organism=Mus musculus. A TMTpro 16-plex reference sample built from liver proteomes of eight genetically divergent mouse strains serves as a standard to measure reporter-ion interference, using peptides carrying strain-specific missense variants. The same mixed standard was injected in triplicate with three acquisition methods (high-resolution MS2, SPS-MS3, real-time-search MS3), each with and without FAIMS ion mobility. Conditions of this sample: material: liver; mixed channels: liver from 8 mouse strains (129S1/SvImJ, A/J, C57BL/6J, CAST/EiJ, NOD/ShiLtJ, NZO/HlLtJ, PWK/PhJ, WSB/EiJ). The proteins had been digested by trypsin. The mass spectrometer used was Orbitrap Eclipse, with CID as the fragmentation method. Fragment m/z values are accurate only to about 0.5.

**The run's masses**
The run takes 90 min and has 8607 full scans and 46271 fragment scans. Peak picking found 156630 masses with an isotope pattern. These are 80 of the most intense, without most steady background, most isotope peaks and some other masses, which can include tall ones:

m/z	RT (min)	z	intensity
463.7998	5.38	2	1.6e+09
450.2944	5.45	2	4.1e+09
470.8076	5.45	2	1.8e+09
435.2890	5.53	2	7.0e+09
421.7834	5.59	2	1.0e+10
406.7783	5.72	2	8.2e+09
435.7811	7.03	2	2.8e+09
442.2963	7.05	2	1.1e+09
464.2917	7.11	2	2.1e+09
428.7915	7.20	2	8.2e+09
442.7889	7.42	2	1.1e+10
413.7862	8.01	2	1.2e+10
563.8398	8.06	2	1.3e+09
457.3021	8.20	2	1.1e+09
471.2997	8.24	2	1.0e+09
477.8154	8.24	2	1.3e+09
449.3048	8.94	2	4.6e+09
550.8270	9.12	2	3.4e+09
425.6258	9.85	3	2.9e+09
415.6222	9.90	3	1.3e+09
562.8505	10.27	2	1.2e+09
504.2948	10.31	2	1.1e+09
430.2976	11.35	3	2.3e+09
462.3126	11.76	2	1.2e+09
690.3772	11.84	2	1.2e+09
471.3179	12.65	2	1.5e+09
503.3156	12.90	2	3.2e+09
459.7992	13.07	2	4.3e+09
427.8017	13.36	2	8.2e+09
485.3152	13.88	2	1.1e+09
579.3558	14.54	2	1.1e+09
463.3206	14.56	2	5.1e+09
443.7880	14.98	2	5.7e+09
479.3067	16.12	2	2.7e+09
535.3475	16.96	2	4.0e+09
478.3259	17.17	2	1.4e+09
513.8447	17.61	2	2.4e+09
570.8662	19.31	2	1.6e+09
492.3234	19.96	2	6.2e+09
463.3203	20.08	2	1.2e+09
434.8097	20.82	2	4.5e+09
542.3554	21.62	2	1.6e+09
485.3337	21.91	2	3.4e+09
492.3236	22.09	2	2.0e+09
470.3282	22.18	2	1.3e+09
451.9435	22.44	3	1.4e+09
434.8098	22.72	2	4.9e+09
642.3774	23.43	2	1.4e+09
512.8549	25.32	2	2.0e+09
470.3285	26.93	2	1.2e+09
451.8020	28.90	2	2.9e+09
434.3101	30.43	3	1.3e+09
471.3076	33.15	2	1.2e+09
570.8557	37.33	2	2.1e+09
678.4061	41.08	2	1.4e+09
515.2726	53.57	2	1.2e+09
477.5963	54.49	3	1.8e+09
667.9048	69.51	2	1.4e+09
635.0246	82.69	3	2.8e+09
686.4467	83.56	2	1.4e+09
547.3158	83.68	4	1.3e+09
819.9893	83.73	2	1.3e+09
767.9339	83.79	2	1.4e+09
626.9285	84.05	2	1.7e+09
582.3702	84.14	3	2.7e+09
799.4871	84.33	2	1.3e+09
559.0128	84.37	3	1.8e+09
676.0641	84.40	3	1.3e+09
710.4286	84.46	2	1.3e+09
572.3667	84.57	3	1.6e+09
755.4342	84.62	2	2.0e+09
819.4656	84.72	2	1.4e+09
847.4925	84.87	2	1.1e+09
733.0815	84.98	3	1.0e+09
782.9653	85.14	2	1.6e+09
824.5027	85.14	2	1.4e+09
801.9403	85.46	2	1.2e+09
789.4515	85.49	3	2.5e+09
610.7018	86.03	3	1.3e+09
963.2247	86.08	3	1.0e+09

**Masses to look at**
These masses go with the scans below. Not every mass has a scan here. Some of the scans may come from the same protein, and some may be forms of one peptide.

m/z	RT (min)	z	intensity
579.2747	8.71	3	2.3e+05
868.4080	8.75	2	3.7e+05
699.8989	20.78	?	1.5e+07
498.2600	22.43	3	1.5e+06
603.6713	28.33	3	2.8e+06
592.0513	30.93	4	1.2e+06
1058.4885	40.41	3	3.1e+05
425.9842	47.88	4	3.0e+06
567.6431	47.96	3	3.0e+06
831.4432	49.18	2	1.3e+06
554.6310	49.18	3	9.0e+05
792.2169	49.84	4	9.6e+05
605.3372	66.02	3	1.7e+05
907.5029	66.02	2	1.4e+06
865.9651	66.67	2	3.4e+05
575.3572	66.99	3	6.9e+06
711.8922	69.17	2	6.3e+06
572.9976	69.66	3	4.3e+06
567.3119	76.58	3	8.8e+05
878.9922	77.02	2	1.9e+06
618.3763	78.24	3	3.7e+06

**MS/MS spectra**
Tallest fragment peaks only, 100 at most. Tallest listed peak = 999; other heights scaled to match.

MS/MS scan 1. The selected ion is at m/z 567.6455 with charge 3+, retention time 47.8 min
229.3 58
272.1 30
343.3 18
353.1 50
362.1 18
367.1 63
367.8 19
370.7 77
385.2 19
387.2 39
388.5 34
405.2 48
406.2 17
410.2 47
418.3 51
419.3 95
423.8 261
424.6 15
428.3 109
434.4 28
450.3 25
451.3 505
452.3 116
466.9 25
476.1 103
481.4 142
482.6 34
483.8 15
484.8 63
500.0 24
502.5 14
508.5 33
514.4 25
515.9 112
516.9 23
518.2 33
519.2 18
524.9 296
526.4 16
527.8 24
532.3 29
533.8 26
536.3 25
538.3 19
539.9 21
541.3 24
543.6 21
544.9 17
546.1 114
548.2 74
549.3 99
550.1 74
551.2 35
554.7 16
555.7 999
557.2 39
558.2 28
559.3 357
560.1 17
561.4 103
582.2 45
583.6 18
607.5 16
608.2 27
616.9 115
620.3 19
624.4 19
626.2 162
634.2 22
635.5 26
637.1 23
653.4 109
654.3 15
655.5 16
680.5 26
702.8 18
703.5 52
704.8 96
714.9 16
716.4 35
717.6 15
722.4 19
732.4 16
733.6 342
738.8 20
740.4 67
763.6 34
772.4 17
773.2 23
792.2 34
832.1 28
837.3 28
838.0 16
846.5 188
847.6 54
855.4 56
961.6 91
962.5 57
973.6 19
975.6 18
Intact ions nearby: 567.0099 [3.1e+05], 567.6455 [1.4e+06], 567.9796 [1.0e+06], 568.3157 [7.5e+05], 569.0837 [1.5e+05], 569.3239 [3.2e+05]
Fragment ions: y1 451.3, y3 653.4, y4 740.4, y5 855.4, y5²⁺ 428.3, y6²⁺ 484.8, y7²⁺ 541.3, b4 733.6, b5 846.5, b5²⁺ 423.8, b6 961.6, b6²⁺ 481.4, b7²⁺ 524.9, y2-NH3 549.3, y5-H2O²⁺ 419.3, b7-H2O²⁺ 515.9, b8-H2O²⁺ 559.3, b9-H2O²⁺ 616.9, y1+i 452.3, y3+i 654.3, b5+i 847.6, b6+i 962.5
Top candidate: [TMTpro]-EEGIIDSSDK[TMTpro] (prob. 99%)
From: Eukaryotic translation initiation factor 5 (Eif5, P59325)

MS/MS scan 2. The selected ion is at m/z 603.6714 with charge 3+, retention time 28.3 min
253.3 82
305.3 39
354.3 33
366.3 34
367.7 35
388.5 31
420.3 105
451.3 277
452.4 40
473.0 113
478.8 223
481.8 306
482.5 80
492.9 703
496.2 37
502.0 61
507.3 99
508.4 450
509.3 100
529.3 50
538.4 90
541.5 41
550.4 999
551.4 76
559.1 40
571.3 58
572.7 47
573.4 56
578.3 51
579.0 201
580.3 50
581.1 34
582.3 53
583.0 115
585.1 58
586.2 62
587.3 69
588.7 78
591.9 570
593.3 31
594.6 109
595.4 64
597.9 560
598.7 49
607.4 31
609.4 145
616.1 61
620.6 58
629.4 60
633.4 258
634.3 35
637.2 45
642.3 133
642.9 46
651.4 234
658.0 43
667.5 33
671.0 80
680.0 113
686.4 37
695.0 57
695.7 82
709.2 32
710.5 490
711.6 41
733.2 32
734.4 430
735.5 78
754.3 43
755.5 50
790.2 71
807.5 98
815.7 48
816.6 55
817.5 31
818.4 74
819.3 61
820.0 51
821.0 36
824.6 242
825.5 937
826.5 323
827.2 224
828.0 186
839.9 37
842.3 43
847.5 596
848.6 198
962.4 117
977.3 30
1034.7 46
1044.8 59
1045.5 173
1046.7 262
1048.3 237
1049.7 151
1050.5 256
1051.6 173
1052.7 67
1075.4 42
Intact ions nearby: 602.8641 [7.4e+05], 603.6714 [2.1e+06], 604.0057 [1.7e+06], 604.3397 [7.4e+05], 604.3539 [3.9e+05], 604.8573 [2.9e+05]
Fragment ions: y1 451.3, y2 508.4, y3 609.4, y4 710.5, y5 825.5, y6 962.4, y6²⁺ 481.8, y7²⁺ 538.4, y10²⁺ 695.7, b1 420.3, b2 507.3, b4 734.4, b5 847.5, b6²⁺ 492.9, b7²⁺ 550.4, b9²⁺ 651.4, b10²⁺ 680.0, y5-H2O 807.5, y6-H2O²⁺ 473.0, b8-H2O²⁺ 591.9, b9-H2O²⁺ 642.3, a3 578.3, precursor-H2O³⁺ 597.9, y1+i 452.4, y2+i 509.3, y4+i 711.6, b4+i 735.5, y5+i 826.5, b5+i 848.6
Top candidate: [TMTpro]-DSVQIHDTTGK[TMTpro] (prob. 99%)
From: Fibrinogen gamma chain (Fgg, Q8VCM7)

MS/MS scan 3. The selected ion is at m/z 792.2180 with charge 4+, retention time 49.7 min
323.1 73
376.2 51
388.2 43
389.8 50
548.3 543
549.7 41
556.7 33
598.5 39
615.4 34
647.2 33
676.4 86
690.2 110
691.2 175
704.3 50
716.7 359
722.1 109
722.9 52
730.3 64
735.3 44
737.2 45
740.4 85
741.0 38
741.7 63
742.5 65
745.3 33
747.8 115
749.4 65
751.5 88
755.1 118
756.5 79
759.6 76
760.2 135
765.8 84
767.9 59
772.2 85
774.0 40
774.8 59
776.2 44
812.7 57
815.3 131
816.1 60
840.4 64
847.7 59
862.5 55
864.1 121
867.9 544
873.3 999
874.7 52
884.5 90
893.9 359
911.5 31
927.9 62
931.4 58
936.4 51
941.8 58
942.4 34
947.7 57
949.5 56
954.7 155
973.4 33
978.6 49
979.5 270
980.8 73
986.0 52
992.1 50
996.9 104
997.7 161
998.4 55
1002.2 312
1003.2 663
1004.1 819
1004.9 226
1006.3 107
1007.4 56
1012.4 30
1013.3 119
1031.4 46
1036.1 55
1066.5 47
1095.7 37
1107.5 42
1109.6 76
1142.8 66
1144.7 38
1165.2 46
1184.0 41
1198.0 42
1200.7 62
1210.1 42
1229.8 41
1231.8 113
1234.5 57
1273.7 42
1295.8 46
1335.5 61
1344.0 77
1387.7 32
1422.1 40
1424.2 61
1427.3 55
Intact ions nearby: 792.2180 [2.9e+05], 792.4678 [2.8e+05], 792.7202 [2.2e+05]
Fragment ions: y8²⁺ 716.7, y11²⁺ 893.9, y12³⁺ 740.4, b4 722.1, b10²⁺ 867.9, b12³⁺ 755.1, y9-H2O²⁺ 772.2, y2 or b2 548.3, y14³⁺ or b14-H2O³⁺ 815.3, y16³⁺ or b16³⁺ 873.3, y6-H2O or y11-H2O²⁺ 884.5
Top candidate: [TMTpro]-QDSSPQK[TMTpro]PQEPK[TMTpro]PTGVPK[TMTpro] as its M+1 isotope (prob. 95%)
From: Nicotinamide/nicotinic acid mononucleotide adenylyltransferase 1 (Nmnat1, Q9EPA7)

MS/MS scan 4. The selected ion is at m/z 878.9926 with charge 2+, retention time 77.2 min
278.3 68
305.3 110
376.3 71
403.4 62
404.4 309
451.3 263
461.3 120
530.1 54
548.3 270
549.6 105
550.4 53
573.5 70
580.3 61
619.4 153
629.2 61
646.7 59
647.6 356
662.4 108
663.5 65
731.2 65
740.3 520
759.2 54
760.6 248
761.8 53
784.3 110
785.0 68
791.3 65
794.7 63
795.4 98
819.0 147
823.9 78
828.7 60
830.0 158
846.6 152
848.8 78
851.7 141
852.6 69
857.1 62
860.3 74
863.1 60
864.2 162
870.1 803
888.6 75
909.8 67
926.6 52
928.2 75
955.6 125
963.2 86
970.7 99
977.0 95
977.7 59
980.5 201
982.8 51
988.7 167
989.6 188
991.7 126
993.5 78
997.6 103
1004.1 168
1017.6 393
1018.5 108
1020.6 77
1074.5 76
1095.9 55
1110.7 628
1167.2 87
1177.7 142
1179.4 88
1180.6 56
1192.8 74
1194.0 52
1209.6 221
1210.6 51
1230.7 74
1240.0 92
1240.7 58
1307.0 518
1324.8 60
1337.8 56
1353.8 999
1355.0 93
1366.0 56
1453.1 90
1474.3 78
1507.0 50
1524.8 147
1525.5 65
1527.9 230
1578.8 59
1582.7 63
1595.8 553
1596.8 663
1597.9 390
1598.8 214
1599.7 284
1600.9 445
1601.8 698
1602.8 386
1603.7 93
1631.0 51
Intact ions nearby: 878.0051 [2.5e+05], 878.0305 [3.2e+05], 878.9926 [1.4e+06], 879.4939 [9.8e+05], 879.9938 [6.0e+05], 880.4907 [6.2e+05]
Fragment ions: y1 451.3, y2 580.3, y4 740.3, y6 997.6, y7 1110.7, y8 1209.6, y10 1353.8, b1 404.4, b2 461.3, b3 548.3, b4 647.6, b5 760.6, b6 888.6, b7 1017.6, b8 1074.5, b9 1177.7, y6-NH3 980.5, y8-NH3 1192.8, a1 376.3, a4 619.4, precursor-H2O²⁺ 870.1, b7+i 1018.5, y8+i 1210.6, y10+i 1355.0
Top candidate: [TMTpro]-VGSVLQEGCEK[TMTpro] (prob. 99%)
From: Succinate dehydrogenase [ubiquinone] flavoprotein subunit, mitochondrial (Sdha, Q8K2B3)

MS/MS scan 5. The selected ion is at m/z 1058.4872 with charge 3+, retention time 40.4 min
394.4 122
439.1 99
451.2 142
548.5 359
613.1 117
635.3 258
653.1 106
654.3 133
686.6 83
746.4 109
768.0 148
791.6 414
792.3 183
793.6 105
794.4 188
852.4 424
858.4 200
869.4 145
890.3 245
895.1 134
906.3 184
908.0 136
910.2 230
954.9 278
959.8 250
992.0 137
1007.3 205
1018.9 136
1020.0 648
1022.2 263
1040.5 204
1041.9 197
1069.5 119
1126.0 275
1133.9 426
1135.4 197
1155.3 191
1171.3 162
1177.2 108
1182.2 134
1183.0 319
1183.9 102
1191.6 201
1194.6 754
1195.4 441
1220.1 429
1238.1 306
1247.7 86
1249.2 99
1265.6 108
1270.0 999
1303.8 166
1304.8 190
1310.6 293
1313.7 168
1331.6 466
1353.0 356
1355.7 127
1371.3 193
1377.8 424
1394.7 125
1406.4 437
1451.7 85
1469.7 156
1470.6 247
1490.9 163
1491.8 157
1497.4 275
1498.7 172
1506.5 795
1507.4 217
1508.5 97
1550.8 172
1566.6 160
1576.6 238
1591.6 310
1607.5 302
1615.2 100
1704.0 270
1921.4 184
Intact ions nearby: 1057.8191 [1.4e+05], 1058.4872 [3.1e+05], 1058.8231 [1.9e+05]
Fragment ions: y1 451.2, y2 548.5, y3 635.3, y5 791.6, y6 906.3, y9 1135.4, y22³⁺ 895.1, y23²⁺ 1377.8, b3 653.1, b10 1470.6, b11 1607.5, b13²⁺ 890.3, b14²⁺ 954.9, b18²⁺ 1133.9, b19²⁺ 1191.6, b20²⁺ 1220.1, b21²⁺ 1270.0
Top candidate: [TMTpro]-NAYN[Deamidated]QGLEC[Carbamidomethyl]DHGDEEGGDDGVSPK[TMTpro] as its M+1 isotope (prob. 40%) / [TMTpro]-N[Deamidated]AYNQGLEC[Carbamidomethyl]DHGDEEGGDDGVSPK[TMTpro] as its M+1 isotope (prob. 35%) / [TMTpro]-NAYNQGLEC[Carbamidomethyl]DHGDEEGGDDGVSPK[TMTpro] as its M+2 isotope (prob. 10%)
Deamidation and a 13C precursor both add about 1 Da.
From: Inositol 1,4,5-trisphosphate-gated calcium channel ITPR2 (Itpr2, Q9Z329)

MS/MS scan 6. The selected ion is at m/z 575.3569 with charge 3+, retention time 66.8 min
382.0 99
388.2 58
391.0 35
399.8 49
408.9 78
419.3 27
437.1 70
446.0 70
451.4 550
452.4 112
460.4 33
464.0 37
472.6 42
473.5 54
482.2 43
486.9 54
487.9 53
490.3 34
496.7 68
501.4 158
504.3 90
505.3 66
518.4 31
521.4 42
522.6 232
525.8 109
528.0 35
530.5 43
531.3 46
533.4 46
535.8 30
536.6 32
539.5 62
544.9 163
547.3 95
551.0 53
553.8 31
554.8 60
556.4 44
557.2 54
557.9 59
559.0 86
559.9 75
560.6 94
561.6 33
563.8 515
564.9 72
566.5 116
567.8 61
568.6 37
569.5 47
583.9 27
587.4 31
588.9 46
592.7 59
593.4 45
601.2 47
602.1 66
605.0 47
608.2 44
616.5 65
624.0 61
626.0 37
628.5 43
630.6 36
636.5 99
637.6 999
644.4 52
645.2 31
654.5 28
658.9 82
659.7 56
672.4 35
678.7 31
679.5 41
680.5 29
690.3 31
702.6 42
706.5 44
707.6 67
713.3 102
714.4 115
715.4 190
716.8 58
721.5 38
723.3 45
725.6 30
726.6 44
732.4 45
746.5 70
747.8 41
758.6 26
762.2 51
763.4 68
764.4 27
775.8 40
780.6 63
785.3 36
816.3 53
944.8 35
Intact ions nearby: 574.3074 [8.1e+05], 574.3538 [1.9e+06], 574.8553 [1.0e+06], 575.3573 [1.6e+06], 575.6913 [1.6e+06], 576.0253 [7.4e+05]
Fragment ions: y1 451.4, y2 522.6, y3 636.5, y5 780.6, b3 616.5, b4 715.4, b7²⁺ 501.4, b8²⁺ 544.9, b10²⁺ 637.6, y2-H2O 504.3, y5-H2O²⁺ 382.0, y1+i 452.4
Top candidate: [TMTpro]-VLVVTQGSNAK[TMTpro] (prob. 99%)
From: Complement C3 (C3, P01027)

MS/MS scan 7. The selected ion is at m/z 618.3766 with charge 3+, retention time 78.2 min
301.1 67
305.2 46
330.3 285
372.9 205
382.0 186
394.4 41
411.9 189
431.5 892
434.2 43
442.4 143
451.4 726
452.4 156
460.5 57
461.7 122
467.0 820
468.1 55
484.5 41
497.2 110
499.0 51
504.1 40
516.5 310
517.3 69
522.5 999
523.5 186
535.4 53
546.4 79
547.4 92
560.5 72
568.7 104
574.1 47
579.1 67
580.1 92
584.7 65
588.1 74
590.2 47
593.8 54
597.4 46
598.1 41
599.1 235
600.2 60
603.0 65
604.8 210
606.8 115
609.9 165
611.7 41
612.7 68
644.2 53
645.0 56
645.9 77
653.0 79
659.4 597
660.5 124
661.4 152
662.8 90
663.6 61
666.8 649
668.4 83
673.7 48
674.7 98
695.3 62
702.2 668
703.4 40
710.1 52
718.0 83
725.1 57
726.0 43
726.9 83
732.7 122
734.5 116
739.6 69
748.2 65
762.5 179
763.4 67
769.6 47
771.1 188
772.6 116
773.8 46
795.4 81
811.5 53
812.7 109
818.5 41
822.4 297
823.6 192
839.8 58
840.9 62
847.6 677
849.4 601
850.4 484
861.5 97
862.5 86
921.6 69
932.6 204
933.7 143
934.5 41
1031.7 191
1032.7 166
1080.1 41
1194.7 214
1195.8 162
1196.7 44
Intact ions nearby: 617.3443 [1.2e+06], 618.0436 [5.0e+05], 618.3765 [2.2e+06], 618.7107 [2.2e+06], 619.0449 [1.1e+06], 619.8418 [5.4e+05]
Fragment ions: y1 451.4, y2 522.5, y3 659.4, y3²⁺ 330.3, y4 822.4, y4²⁺ 411.9, y5 921.6, y7²⁺ 546.4, b5 762.5, b6 861.5, b6²⁺ 431.5, b7 932.6, b7²⁺ 467.0, b8 1031.7, b8²⁺ 516.5, b9 1194.7, b10²⁺ 666.8, b11²⁺ 702.2, a5 734.5, y1+i 452.4, y2+i 523.5, y3+i 660.5, b5+i 763.4, y4+i 823.6, b7+i 933.7, b9+i 1195.8
Top candidate: [TMTpro]-GTLSVVAVYHAK[TMTpro] (prob. 99%)
From: Complement C3 (C3, P01027)

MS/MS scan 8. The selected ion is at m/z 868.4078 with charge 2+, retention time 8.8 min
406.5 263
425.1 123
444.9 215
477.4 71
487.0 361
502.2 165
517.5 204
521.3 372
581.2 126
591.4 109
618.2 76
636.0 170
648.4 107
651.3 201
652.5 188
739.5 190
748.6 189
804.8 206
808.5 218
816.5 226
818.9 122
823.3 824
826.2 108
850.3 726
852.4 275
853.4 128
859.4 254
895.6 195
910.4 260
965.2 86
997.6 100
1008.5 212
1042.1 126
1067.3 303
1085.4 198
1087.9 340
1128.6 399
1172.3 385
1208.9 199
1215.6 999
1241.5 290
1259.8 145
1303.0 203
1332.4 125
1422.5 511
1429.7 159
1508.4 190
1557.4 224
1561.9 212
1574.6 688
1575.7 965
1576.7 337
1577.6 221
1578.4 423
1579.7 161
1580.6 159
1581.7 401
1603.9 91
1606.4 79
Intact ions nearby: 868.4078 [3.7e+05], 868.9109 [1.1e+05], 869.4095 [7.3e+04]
Fragment ions: y4 477.4, y6 651.3, y8 823.3, y9 910.4, y10 997.6, y11 1128.6, y12 1215.6, b1 406.5, b2 521.3, b4 739.5, b5 826.2, b8 1085.4, b10 1259.8, b13 1561.9, b5-H2O 808.5, b6-H2O 895.6, b10-H2O 1241.5, b12-H2O 1429.7, precursor-H2O²⁺ 859.4
Top candidate: [TMTpro]-TDSMSSTASSTSNR (prob. 99%)
From: Phosphoinositide 3-kinase adapter protein 1 (Pik3ap1, Q9EQ32)

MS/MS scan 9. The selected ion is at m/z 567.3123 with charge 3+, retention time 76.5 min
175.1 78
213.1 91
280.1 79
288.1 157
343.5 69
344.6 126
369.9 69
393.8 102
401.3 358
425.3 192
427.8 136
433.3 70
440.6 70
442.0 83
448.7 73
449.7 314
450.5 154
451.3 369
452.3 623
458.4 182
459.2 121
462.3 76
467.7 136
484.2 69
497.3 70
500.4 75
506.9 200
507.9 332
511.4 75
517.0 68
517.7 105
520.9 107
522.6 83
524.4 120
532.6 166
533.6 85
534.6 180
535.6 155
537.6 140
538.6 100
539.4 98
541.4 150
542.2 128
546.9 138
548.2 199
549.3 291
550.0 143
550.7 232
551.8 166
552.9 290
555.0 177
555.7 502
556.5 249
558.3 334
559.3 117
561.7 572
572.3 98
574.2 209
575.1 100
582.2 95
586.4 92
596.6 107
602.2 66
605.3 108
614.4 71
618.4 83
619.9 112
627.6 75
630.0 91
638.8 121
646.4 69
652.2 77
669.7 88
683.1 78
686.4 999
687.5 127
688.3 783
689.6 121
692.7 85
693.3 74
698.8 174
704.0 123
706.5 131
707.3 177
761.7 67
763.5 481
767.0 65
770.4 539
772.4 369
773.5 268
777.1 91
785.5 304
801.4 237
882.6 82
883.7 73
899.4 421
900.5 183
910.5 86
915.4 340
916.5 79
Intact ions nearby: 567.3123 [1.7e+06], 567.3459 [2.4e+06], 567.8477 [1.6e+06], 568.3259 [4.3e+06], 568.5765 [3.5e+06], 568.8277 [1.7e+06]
Fragment ions: y1 175.1, y2 288.1, y3 425.3, y4 572.3, y5 686.4, y6 785.5, y7 899.4, y8²⁺ 506.9, b3 574.2, b4 688.3, b5 801.4, b6 915.4, b6²⁺ 458.4, b7²⁺ 507.9, b11²⁺ 763.5, precursor-H2O³⁺ 561.7, b3+i 575.1, y5+i 687.5, y7+i 900.5, b6+i 916.5
Top candidate: [TMTpro]-PGDNLNVNFHLR (prob. 99%)
From: Complement C3 (C3, P01027)

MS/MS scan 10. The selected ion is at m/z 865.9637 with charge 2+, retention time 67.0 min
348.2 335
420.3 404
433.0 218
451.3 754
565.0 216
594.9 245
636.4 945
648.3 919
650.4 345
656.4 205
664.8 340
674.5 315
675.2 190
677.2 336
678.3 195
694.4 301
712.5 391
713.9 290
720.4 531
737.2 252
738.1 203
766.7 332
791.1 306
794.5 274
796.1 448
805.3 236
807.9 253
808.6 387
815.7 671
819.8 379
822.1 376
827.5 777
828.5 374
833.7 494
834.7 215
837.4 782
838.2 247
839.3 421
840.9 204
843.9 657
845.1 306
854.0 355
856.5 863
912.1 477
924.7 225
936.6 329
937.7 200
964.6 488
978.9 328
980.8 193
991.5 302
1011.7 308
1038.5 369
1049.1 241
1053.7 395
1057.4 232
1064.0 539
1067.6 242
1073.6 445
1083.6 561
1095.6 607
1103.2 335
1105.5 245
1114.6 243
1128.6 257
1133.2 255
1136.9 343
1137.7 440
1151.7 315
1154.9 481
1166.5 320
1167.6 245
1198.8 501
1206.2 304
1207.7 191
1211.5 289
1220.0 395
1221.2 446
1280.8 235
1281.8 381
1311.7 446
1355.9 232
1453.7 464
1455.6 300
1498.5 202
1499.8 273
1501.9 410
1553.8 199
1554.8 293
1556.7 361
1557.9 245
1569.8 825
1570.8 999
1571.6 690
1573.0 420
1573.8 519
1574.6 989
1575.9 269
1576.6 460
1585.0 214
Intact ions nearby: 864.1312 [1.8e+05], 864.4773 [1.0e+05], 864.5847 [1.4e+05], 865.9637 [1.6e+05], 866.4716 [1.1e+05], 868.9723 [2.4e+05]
Fragment ions: y1 451.3, y3 636.4, y6 936.6, y7 1083.6, y9 1311.7, y9²⁺ 656.4, b1 420.3, b3 648.3, b7 1095.6, b8 1166.5, y6+i 937.7, b8+i 1167.6
Top candidate: [TMTpro]-DLDFANDANK[TMTpro] (prob. 90%)
From: Inositol 1,4,5-trisphosphate-gated calcium channel ITPR2 (Itpr2, Q9Z329)

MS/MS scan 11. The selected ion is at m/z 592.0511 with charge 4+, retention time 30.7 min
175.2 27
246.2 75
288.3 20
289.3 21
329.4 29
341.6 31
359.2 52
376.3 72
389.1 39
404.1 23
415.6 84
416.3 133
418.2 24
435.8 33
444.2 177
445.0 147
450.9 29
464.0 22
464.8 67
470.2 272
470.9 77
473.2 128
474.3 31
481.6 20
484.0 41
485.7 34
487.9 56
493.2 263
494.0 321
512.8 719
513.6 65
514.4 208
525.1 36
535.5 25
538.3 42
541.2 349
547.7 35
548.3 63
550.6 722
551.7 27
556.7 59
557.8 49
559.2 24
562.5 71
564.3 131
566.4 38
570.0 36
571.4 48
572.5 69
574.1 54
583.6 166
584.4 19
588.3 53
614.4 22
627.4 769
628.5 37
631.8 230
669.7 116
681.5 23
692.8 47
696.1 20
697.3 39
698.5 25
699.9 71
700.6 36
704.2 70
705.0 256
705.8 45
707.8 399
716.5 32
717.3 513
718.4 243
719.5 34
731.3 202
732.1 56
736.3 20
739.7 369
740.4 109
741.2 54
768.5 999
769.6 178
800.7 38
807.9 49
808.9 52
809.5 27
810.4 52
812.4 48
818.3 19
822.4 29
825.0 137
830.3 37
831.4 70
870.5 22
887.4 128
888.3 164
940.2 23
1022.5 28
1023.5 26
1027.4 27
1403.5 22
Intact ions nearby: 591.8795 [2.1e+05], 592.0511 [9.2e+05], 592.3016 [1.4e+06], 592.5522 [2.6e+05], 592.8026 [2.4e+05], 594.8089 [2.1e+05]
Fragment ions: y1 175.2, y2 246.2, y4 473.2, y5 588.3, y6 717.3, y7 830.3, y7²⁺ 415.6, y8 887.4, y8²⁺ 444.2, y11²⁺ 556.7, y12²⁺ 614.4, b6²⁺ 493.2, b7²⁺ 541.2, b9²⁺ 627.4, b11³⁺ 470.2, b12²⁺ 739.7, b12³⁺ 494.0, b13²⁺ 768.5, b13³⁺ 512.8, b14²⁺ 825.0, b14³⁺ 550.6, b16³⁺ 631.8, b17³⁺ 669.7, b18³⁺ 707.8, y7-H2O 812.4, y4+i 474.3, y6+i 718.4
Top candidate: [TMTpro]-HREEGAPGDPGAGLEDNLAR (prob. 99%)
From: Mannosyl-oligosaccharide 1,2-alpha-mannosidase IA (Man1a1, P45700)

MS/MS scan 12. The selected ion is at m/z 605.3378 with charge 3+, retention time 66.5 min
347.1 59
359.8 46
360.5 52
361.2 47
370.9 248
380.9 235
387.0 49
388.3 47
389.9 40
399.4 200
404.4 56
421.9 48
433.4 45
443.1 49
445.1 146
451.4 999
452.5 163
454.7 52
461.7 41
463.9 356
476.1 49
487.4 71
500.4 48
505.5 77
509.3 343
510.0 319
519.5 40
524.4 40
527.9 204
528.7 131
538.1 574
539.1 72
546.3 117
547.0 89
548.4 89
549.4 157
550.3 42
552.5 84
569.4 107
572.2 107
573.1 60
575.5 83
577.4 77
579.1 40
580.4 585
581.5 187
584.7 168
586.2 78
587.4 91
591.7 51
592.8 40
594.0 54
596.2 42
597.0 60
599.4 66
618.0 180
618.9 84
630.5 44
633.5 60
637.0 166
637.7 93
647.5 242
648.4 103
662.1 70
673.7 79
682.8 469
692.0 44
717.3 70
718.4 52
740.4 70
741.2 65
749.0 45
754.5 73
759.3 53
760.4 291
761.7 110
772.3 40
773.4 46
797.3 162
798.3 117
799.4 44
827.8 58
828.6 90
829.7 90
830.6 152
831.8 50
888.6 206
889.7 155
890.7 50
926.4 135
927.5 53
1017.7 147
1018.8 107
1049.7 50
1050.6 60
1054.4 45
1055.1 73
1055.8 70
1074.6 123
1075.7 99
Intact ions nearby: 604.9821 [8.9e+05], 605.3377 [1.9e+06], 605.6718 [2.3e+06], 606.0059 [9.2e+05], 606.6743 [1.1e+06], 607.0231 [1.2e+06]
Compared with scan 4, this peptide measures about 57.02 Da heavier. Recurring here: that scan's b3, b4, b5, b6, b7, b8, y1 and y2. Shifted by that mass: that scan's y4 to 797.3.
Fragment ions: y1 451.4, y2 580.4, y3 740.4, y3²⁺ 370.9, y4 797.3, y4²⁺ 399.4, y5 926.4, y5²⁺ 463.9, y6²⁺ 527.9, y7²⁺ 584.7, b1 404.4, b3 548.4, b4 647.5, b5 760.4, b5²⁺ 380.9, b6 888.6, b6²⁺ 445.1, b7 1017.7, b7²⁺ 509.3, b8 1074.6, b8²⁺ 538.1, b9²⁺ 618.0, b10²⁺ 682.8, y1+i 452.5, y2+i 581.5, b4+i 648.4, y5+i 927.5, b7+i 1018.8, b8+i 1075.7
Top candidate: [TMTpro]-VGSVLQEGC[Carbamidomethyl]EK[TMTpro] (prob. 99%)
From: Succinate dehydrogenase [ubiquinone] flavoprotein subunit, mitochondrial (Sdha, Q8K2B3)

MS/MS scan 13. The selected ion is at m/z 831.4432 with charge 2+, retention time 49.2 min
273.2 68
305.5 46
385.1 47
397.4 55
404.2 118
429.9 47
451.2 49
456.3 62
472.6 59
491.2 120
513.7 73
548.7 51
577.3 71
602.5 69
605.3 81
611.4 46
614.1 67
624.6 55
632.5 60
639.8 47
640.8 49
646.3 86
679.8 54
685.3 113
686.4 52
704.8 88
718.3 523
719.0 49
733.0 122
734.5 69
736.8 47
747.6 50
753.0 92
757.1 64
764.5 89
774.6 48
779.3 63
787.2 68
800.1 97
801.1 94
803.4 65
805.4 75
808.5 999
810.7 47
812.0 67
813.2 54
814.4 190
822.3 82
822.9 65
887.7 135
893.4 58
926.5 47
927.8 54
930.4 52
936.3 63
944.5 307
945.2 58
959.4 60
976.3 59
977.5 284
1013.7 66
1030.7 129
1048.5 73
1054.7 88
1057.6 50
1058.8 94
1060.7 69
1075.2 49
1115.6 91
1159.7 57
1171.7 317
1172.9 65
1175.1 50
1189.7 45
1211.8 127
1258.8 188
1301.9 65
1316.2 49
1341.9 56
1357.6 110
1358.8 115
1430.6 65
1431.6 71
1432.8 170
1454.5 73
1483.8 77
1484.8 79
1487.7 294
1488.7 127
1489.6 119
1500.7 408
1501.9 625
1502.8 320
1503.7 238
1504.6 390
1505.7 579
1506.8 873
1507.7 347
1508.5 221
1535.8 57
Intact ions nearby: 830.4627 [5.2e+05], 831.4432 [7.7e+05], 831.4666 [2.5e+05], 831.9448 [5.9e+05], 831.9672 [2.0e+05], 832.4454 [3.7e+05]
Fragment ions: y6 718.3, y9 1057.6, y11 1171.7, b2 491.2, b4 605.3, b11 1358.8, b12 1487.7, a4 577.3, a6 803.4, y7-NH3 or b6-NH3 814.4, y8 or b7 944.5, precursor-H2O²⁺ 822.3, y11+i 1172.9, b12+i 1488.7
Top candidate: [TMTpro]-GEGGILINS[Formyl]QGER (prob. 85%)
From: Succinate dehydrogenase [ubiquinone] flavoprotein subunit, mitochondrial (Sdha, Q8K2B3)

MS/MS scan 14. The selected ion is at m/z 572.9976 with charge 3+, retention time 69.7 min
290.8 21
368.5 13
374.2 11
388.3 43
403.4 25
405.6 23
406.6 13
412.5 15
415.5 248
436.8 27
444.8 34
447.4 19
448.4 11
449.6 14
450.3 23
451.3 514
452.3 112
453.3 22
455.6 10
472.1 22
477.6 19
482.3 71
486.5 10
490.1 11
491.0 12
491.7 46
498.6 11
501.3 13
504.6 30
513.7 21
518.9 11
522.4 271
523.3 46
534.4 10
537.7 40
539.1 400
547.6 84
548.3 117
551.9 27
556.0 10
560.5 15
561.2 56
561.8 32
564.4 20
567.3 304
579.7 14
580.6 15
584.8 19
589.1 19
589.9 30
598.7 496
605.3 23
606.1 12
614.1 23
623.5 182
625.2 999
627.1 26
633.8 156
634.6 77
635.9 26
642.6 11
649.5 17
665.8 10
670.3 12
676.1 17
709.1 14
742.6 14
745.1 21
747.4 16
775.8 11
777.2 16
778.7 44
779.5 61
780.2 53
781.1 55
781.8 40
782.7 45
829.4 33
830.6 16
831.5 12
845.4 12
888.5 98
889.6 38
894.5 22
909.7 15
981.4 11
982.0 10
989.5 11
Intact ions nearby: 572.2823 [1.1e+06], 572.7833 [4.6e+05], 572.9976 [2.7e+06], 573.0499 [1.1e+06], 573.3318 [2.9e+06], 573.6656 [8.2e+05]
Fragment ions: y1 451.3, y2 522.4, y3 623.5, b5 894.5, b8²⁺ 598.7, b7-H2O²⁺ 539.1, b9-H2O²⁺ 625.2, b7²⁺ or b2 547.6, b9²⁺ or y9-H2O²⁺ 633.8, precursor-H2O³⁺ 567.3, y1+i 452.3, y2+i 523.3
Top candidate: [TMTpro]-QNEAFSLTAK[TMTpro] (prob. 99%)
From: Complement C3 (C3, P01027)

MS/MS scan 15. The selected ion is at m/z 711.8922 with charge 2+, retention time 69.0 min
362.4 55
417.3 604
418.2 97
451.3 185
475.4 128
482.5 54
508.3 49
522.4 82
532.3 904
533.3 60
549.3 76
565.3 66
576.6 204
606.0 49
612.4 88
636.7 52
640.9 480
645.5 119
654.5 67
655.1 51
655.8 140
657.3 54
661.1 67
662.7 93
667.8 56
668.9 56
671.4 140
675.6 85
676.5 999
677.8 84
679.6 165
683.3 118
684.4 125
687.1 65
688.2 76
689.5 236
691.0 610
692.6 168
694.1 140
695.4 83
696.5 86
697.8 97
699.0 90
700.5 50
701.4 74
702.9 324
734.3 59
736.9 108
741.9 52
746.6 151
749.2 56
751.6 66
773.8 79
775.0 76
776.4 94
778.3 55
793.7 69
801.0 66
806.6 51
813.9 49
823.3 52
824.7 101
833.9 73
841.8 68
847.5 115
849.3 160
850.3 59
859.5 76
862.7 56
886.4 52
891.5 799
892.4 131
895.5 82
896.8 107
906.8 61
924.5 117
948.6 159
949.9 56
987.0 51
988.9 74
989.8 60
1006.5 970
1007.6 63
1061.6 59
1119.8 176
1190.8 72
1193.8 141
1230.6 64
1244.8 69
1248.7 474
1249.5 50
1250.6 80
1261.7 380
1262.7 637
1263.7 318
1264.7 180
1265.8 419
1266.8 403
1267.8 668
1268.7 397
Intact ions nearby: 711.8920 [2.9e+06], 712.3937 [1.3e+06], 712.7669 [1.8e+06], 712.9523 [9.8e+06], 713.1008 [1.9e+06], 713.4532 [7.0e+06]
Fragment ions: y3 417.3, y4 532.3, y6 734.3, y7 847.5, y8 948.6, y9 1061.6, b1 362.4, b2 475.4, b3 576.6, b4 689.5, b5 776.4, b6 891.5, b7 1006.5, b8 1119.8, b9 1248.7, b4-H2O 671.4, b9-H2O 1230.6, precursor-H2O²⁺ 702.9, y3+i 418.2, y4+i 533.3, b6+i 892.4, b7+i 1007.6
Top candidate: [TMTpro]-GLTLSDDLER (prob. 99%)
From: Eukaryotic translation initiation factor 5 (Eif5, P59325)

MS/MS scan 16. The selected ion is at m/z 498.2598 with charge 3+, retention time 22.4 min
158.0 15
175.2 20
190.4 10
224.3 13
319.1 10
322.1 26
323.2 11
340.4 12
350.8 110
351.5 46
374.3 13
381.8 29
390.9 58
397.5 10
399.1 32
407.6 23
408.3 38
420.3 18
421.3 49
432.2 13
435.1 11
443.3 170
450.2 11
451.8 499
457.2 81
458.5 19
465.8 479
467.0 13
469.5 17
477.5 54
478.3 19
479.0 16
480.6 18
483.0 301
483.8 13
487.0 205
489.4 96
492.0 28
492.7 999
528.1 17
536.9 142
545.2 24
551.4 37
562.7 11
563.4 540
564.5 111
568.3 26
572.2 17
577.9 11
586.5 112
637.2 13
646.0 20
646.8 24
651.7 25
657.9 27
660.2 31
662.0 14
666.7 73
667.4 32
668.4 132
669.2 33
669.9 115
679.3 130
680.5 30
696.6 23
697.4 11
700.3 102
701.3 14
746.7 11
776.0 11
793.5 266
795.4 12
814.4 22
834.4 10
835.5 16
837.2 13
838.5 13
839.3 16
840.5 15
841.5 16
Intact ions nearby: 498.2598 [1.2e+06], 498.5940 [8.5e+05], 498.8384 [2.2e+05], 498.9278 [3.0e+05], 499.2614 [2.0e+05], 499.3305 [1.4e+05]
Fragment ions: y1 175.2, y2 322.1, y3 421.3, y5 563.4, y6 700.3, y6²⁺ 350.8, y7 814.4, b2 551.4, b3 679.3, b4 793.5, b5²⁺ 465.8, b7²⁺ 536.9, b8²⁺ 586.5, b5-H2O²⁺ or b5-NH3²⁺ 457.2, y5+i 564.5, y6+i 701.3
Top candidate: [TMTpro]-S[Formyl]MQNHAAVFR (prob. 85%)
From: Succinate dehydrogenase [ubiquinone] flavoprotein subunit, mitochondrial (Sdha, Q8K2B3)

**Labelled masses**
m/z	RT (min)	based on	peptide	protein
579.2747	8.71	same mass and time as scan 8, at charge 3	[TMTpro]-TDSMSSTASSTSNR	Pik3ap1
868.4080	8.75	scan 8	[TMTpro]-TDSMSSTASSTSNR	Pik3ap1
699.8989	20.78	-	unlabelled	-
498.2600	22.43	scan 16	[TMTpro]-S[Formyl]MQNHAAVFR	Sdha
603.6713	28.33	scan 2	[TMTpro]-DSVQIHDTTGK[TMTpro]	Fgg
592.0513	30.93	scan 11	[TMTpro]-HREEGAPGDPGAGLEDNLAR	Man1a1
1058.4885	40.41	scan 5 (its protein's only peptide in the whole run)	[TMTpro]-NAYN[Deamidated]QGLEC[Carbamidomethyl]DHGDEEGGDDGVSPK[TMTpro] as its M+1 isotope (uncertain)	Itpr2 (rests on one peptide)
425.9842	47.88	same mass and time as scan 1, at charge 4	[TMTpro]-EEGIIDSSDK[TMTpro]	Eif5
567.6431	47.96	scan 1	[TMTpro]-EEGIIDSSDK[TMTpro]	Eif5
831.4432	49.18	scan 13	[TMTpro]-GEGGILINS[Formyl]QGER	Sdha
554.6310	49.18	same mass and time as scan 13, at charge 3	[TMTpro]-GEGGILINS[Formyl]QGER	Sdha
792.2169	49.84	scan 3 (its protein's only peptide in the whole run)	[TMTpro]-QDSSPQK[TMTpro]PQEPK[TMTpro]PTGVPK[TMTpro] as its M+1 isotope	Nmnat1 (rests on one peptide)
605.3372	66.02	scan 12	[TMTpro]-VGSVLQEGC[Carbamidomethyl]EK[TMTpro]	Sdha
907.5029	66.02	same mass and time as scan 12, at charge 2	[TMTpro]-VGSVLQEGC[Carbamidomethyl]EK[TMTpro]	Sdha
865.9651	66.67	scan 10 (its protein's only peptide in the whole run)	[TMTpro]-DLDFANDANK[TMTpro]	Itpr2 (rests on one peptide)
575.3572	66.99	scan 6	[TMTpro]-VLVVTQGSNAK[TMTpro]	C3
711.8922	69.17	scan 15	[TMTpro]-GLTLSDDLER	Eif5
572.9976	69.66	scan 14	[TMTpro]-QNEAFSLTAK[TMTpro]	C3
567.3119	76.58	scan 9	[TMTpro]-PGDNLNVNFHLR	C3
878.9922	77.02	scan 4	[TMTpro]-VGSVLQEGCEK[TMTpro]	Sdha
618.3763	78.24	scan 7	[TMTpro]-GTLSVVAVYHAK[TMTpro]	C3

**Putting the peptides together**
- Scans 1 and 15: 2 peptides of Eukaryotic translation initiation factor 5 (Eif5, P59325). These scans cover residues 223-232 and 250-259 of its 429 residues.
- Scans 4, 12, 13 and 16: 3 peptides of Succinate dehydrogenase [ubiquinone] flavoprotein subunit, mitochondrial (Sdha, Q8K2B3). These scans cover residues 313-325 and 518-538 of its 664 residues.
- Scans 5 and 10: 2 peptides of Inositol 1,4,5-trisphosphate-gated calcium channel ITPR2 (Itpr2, Q9Z329). These scans cover residues 441-450 and 2079-2102 of its 2701 residues.
- Scans 6, 7, 9 and 14: 4 peptides of Complement C3 (C3, P01027). These scans cover residues 388-398, 467-478, 1326-1335 and 1340-1351 of its 1663 residues.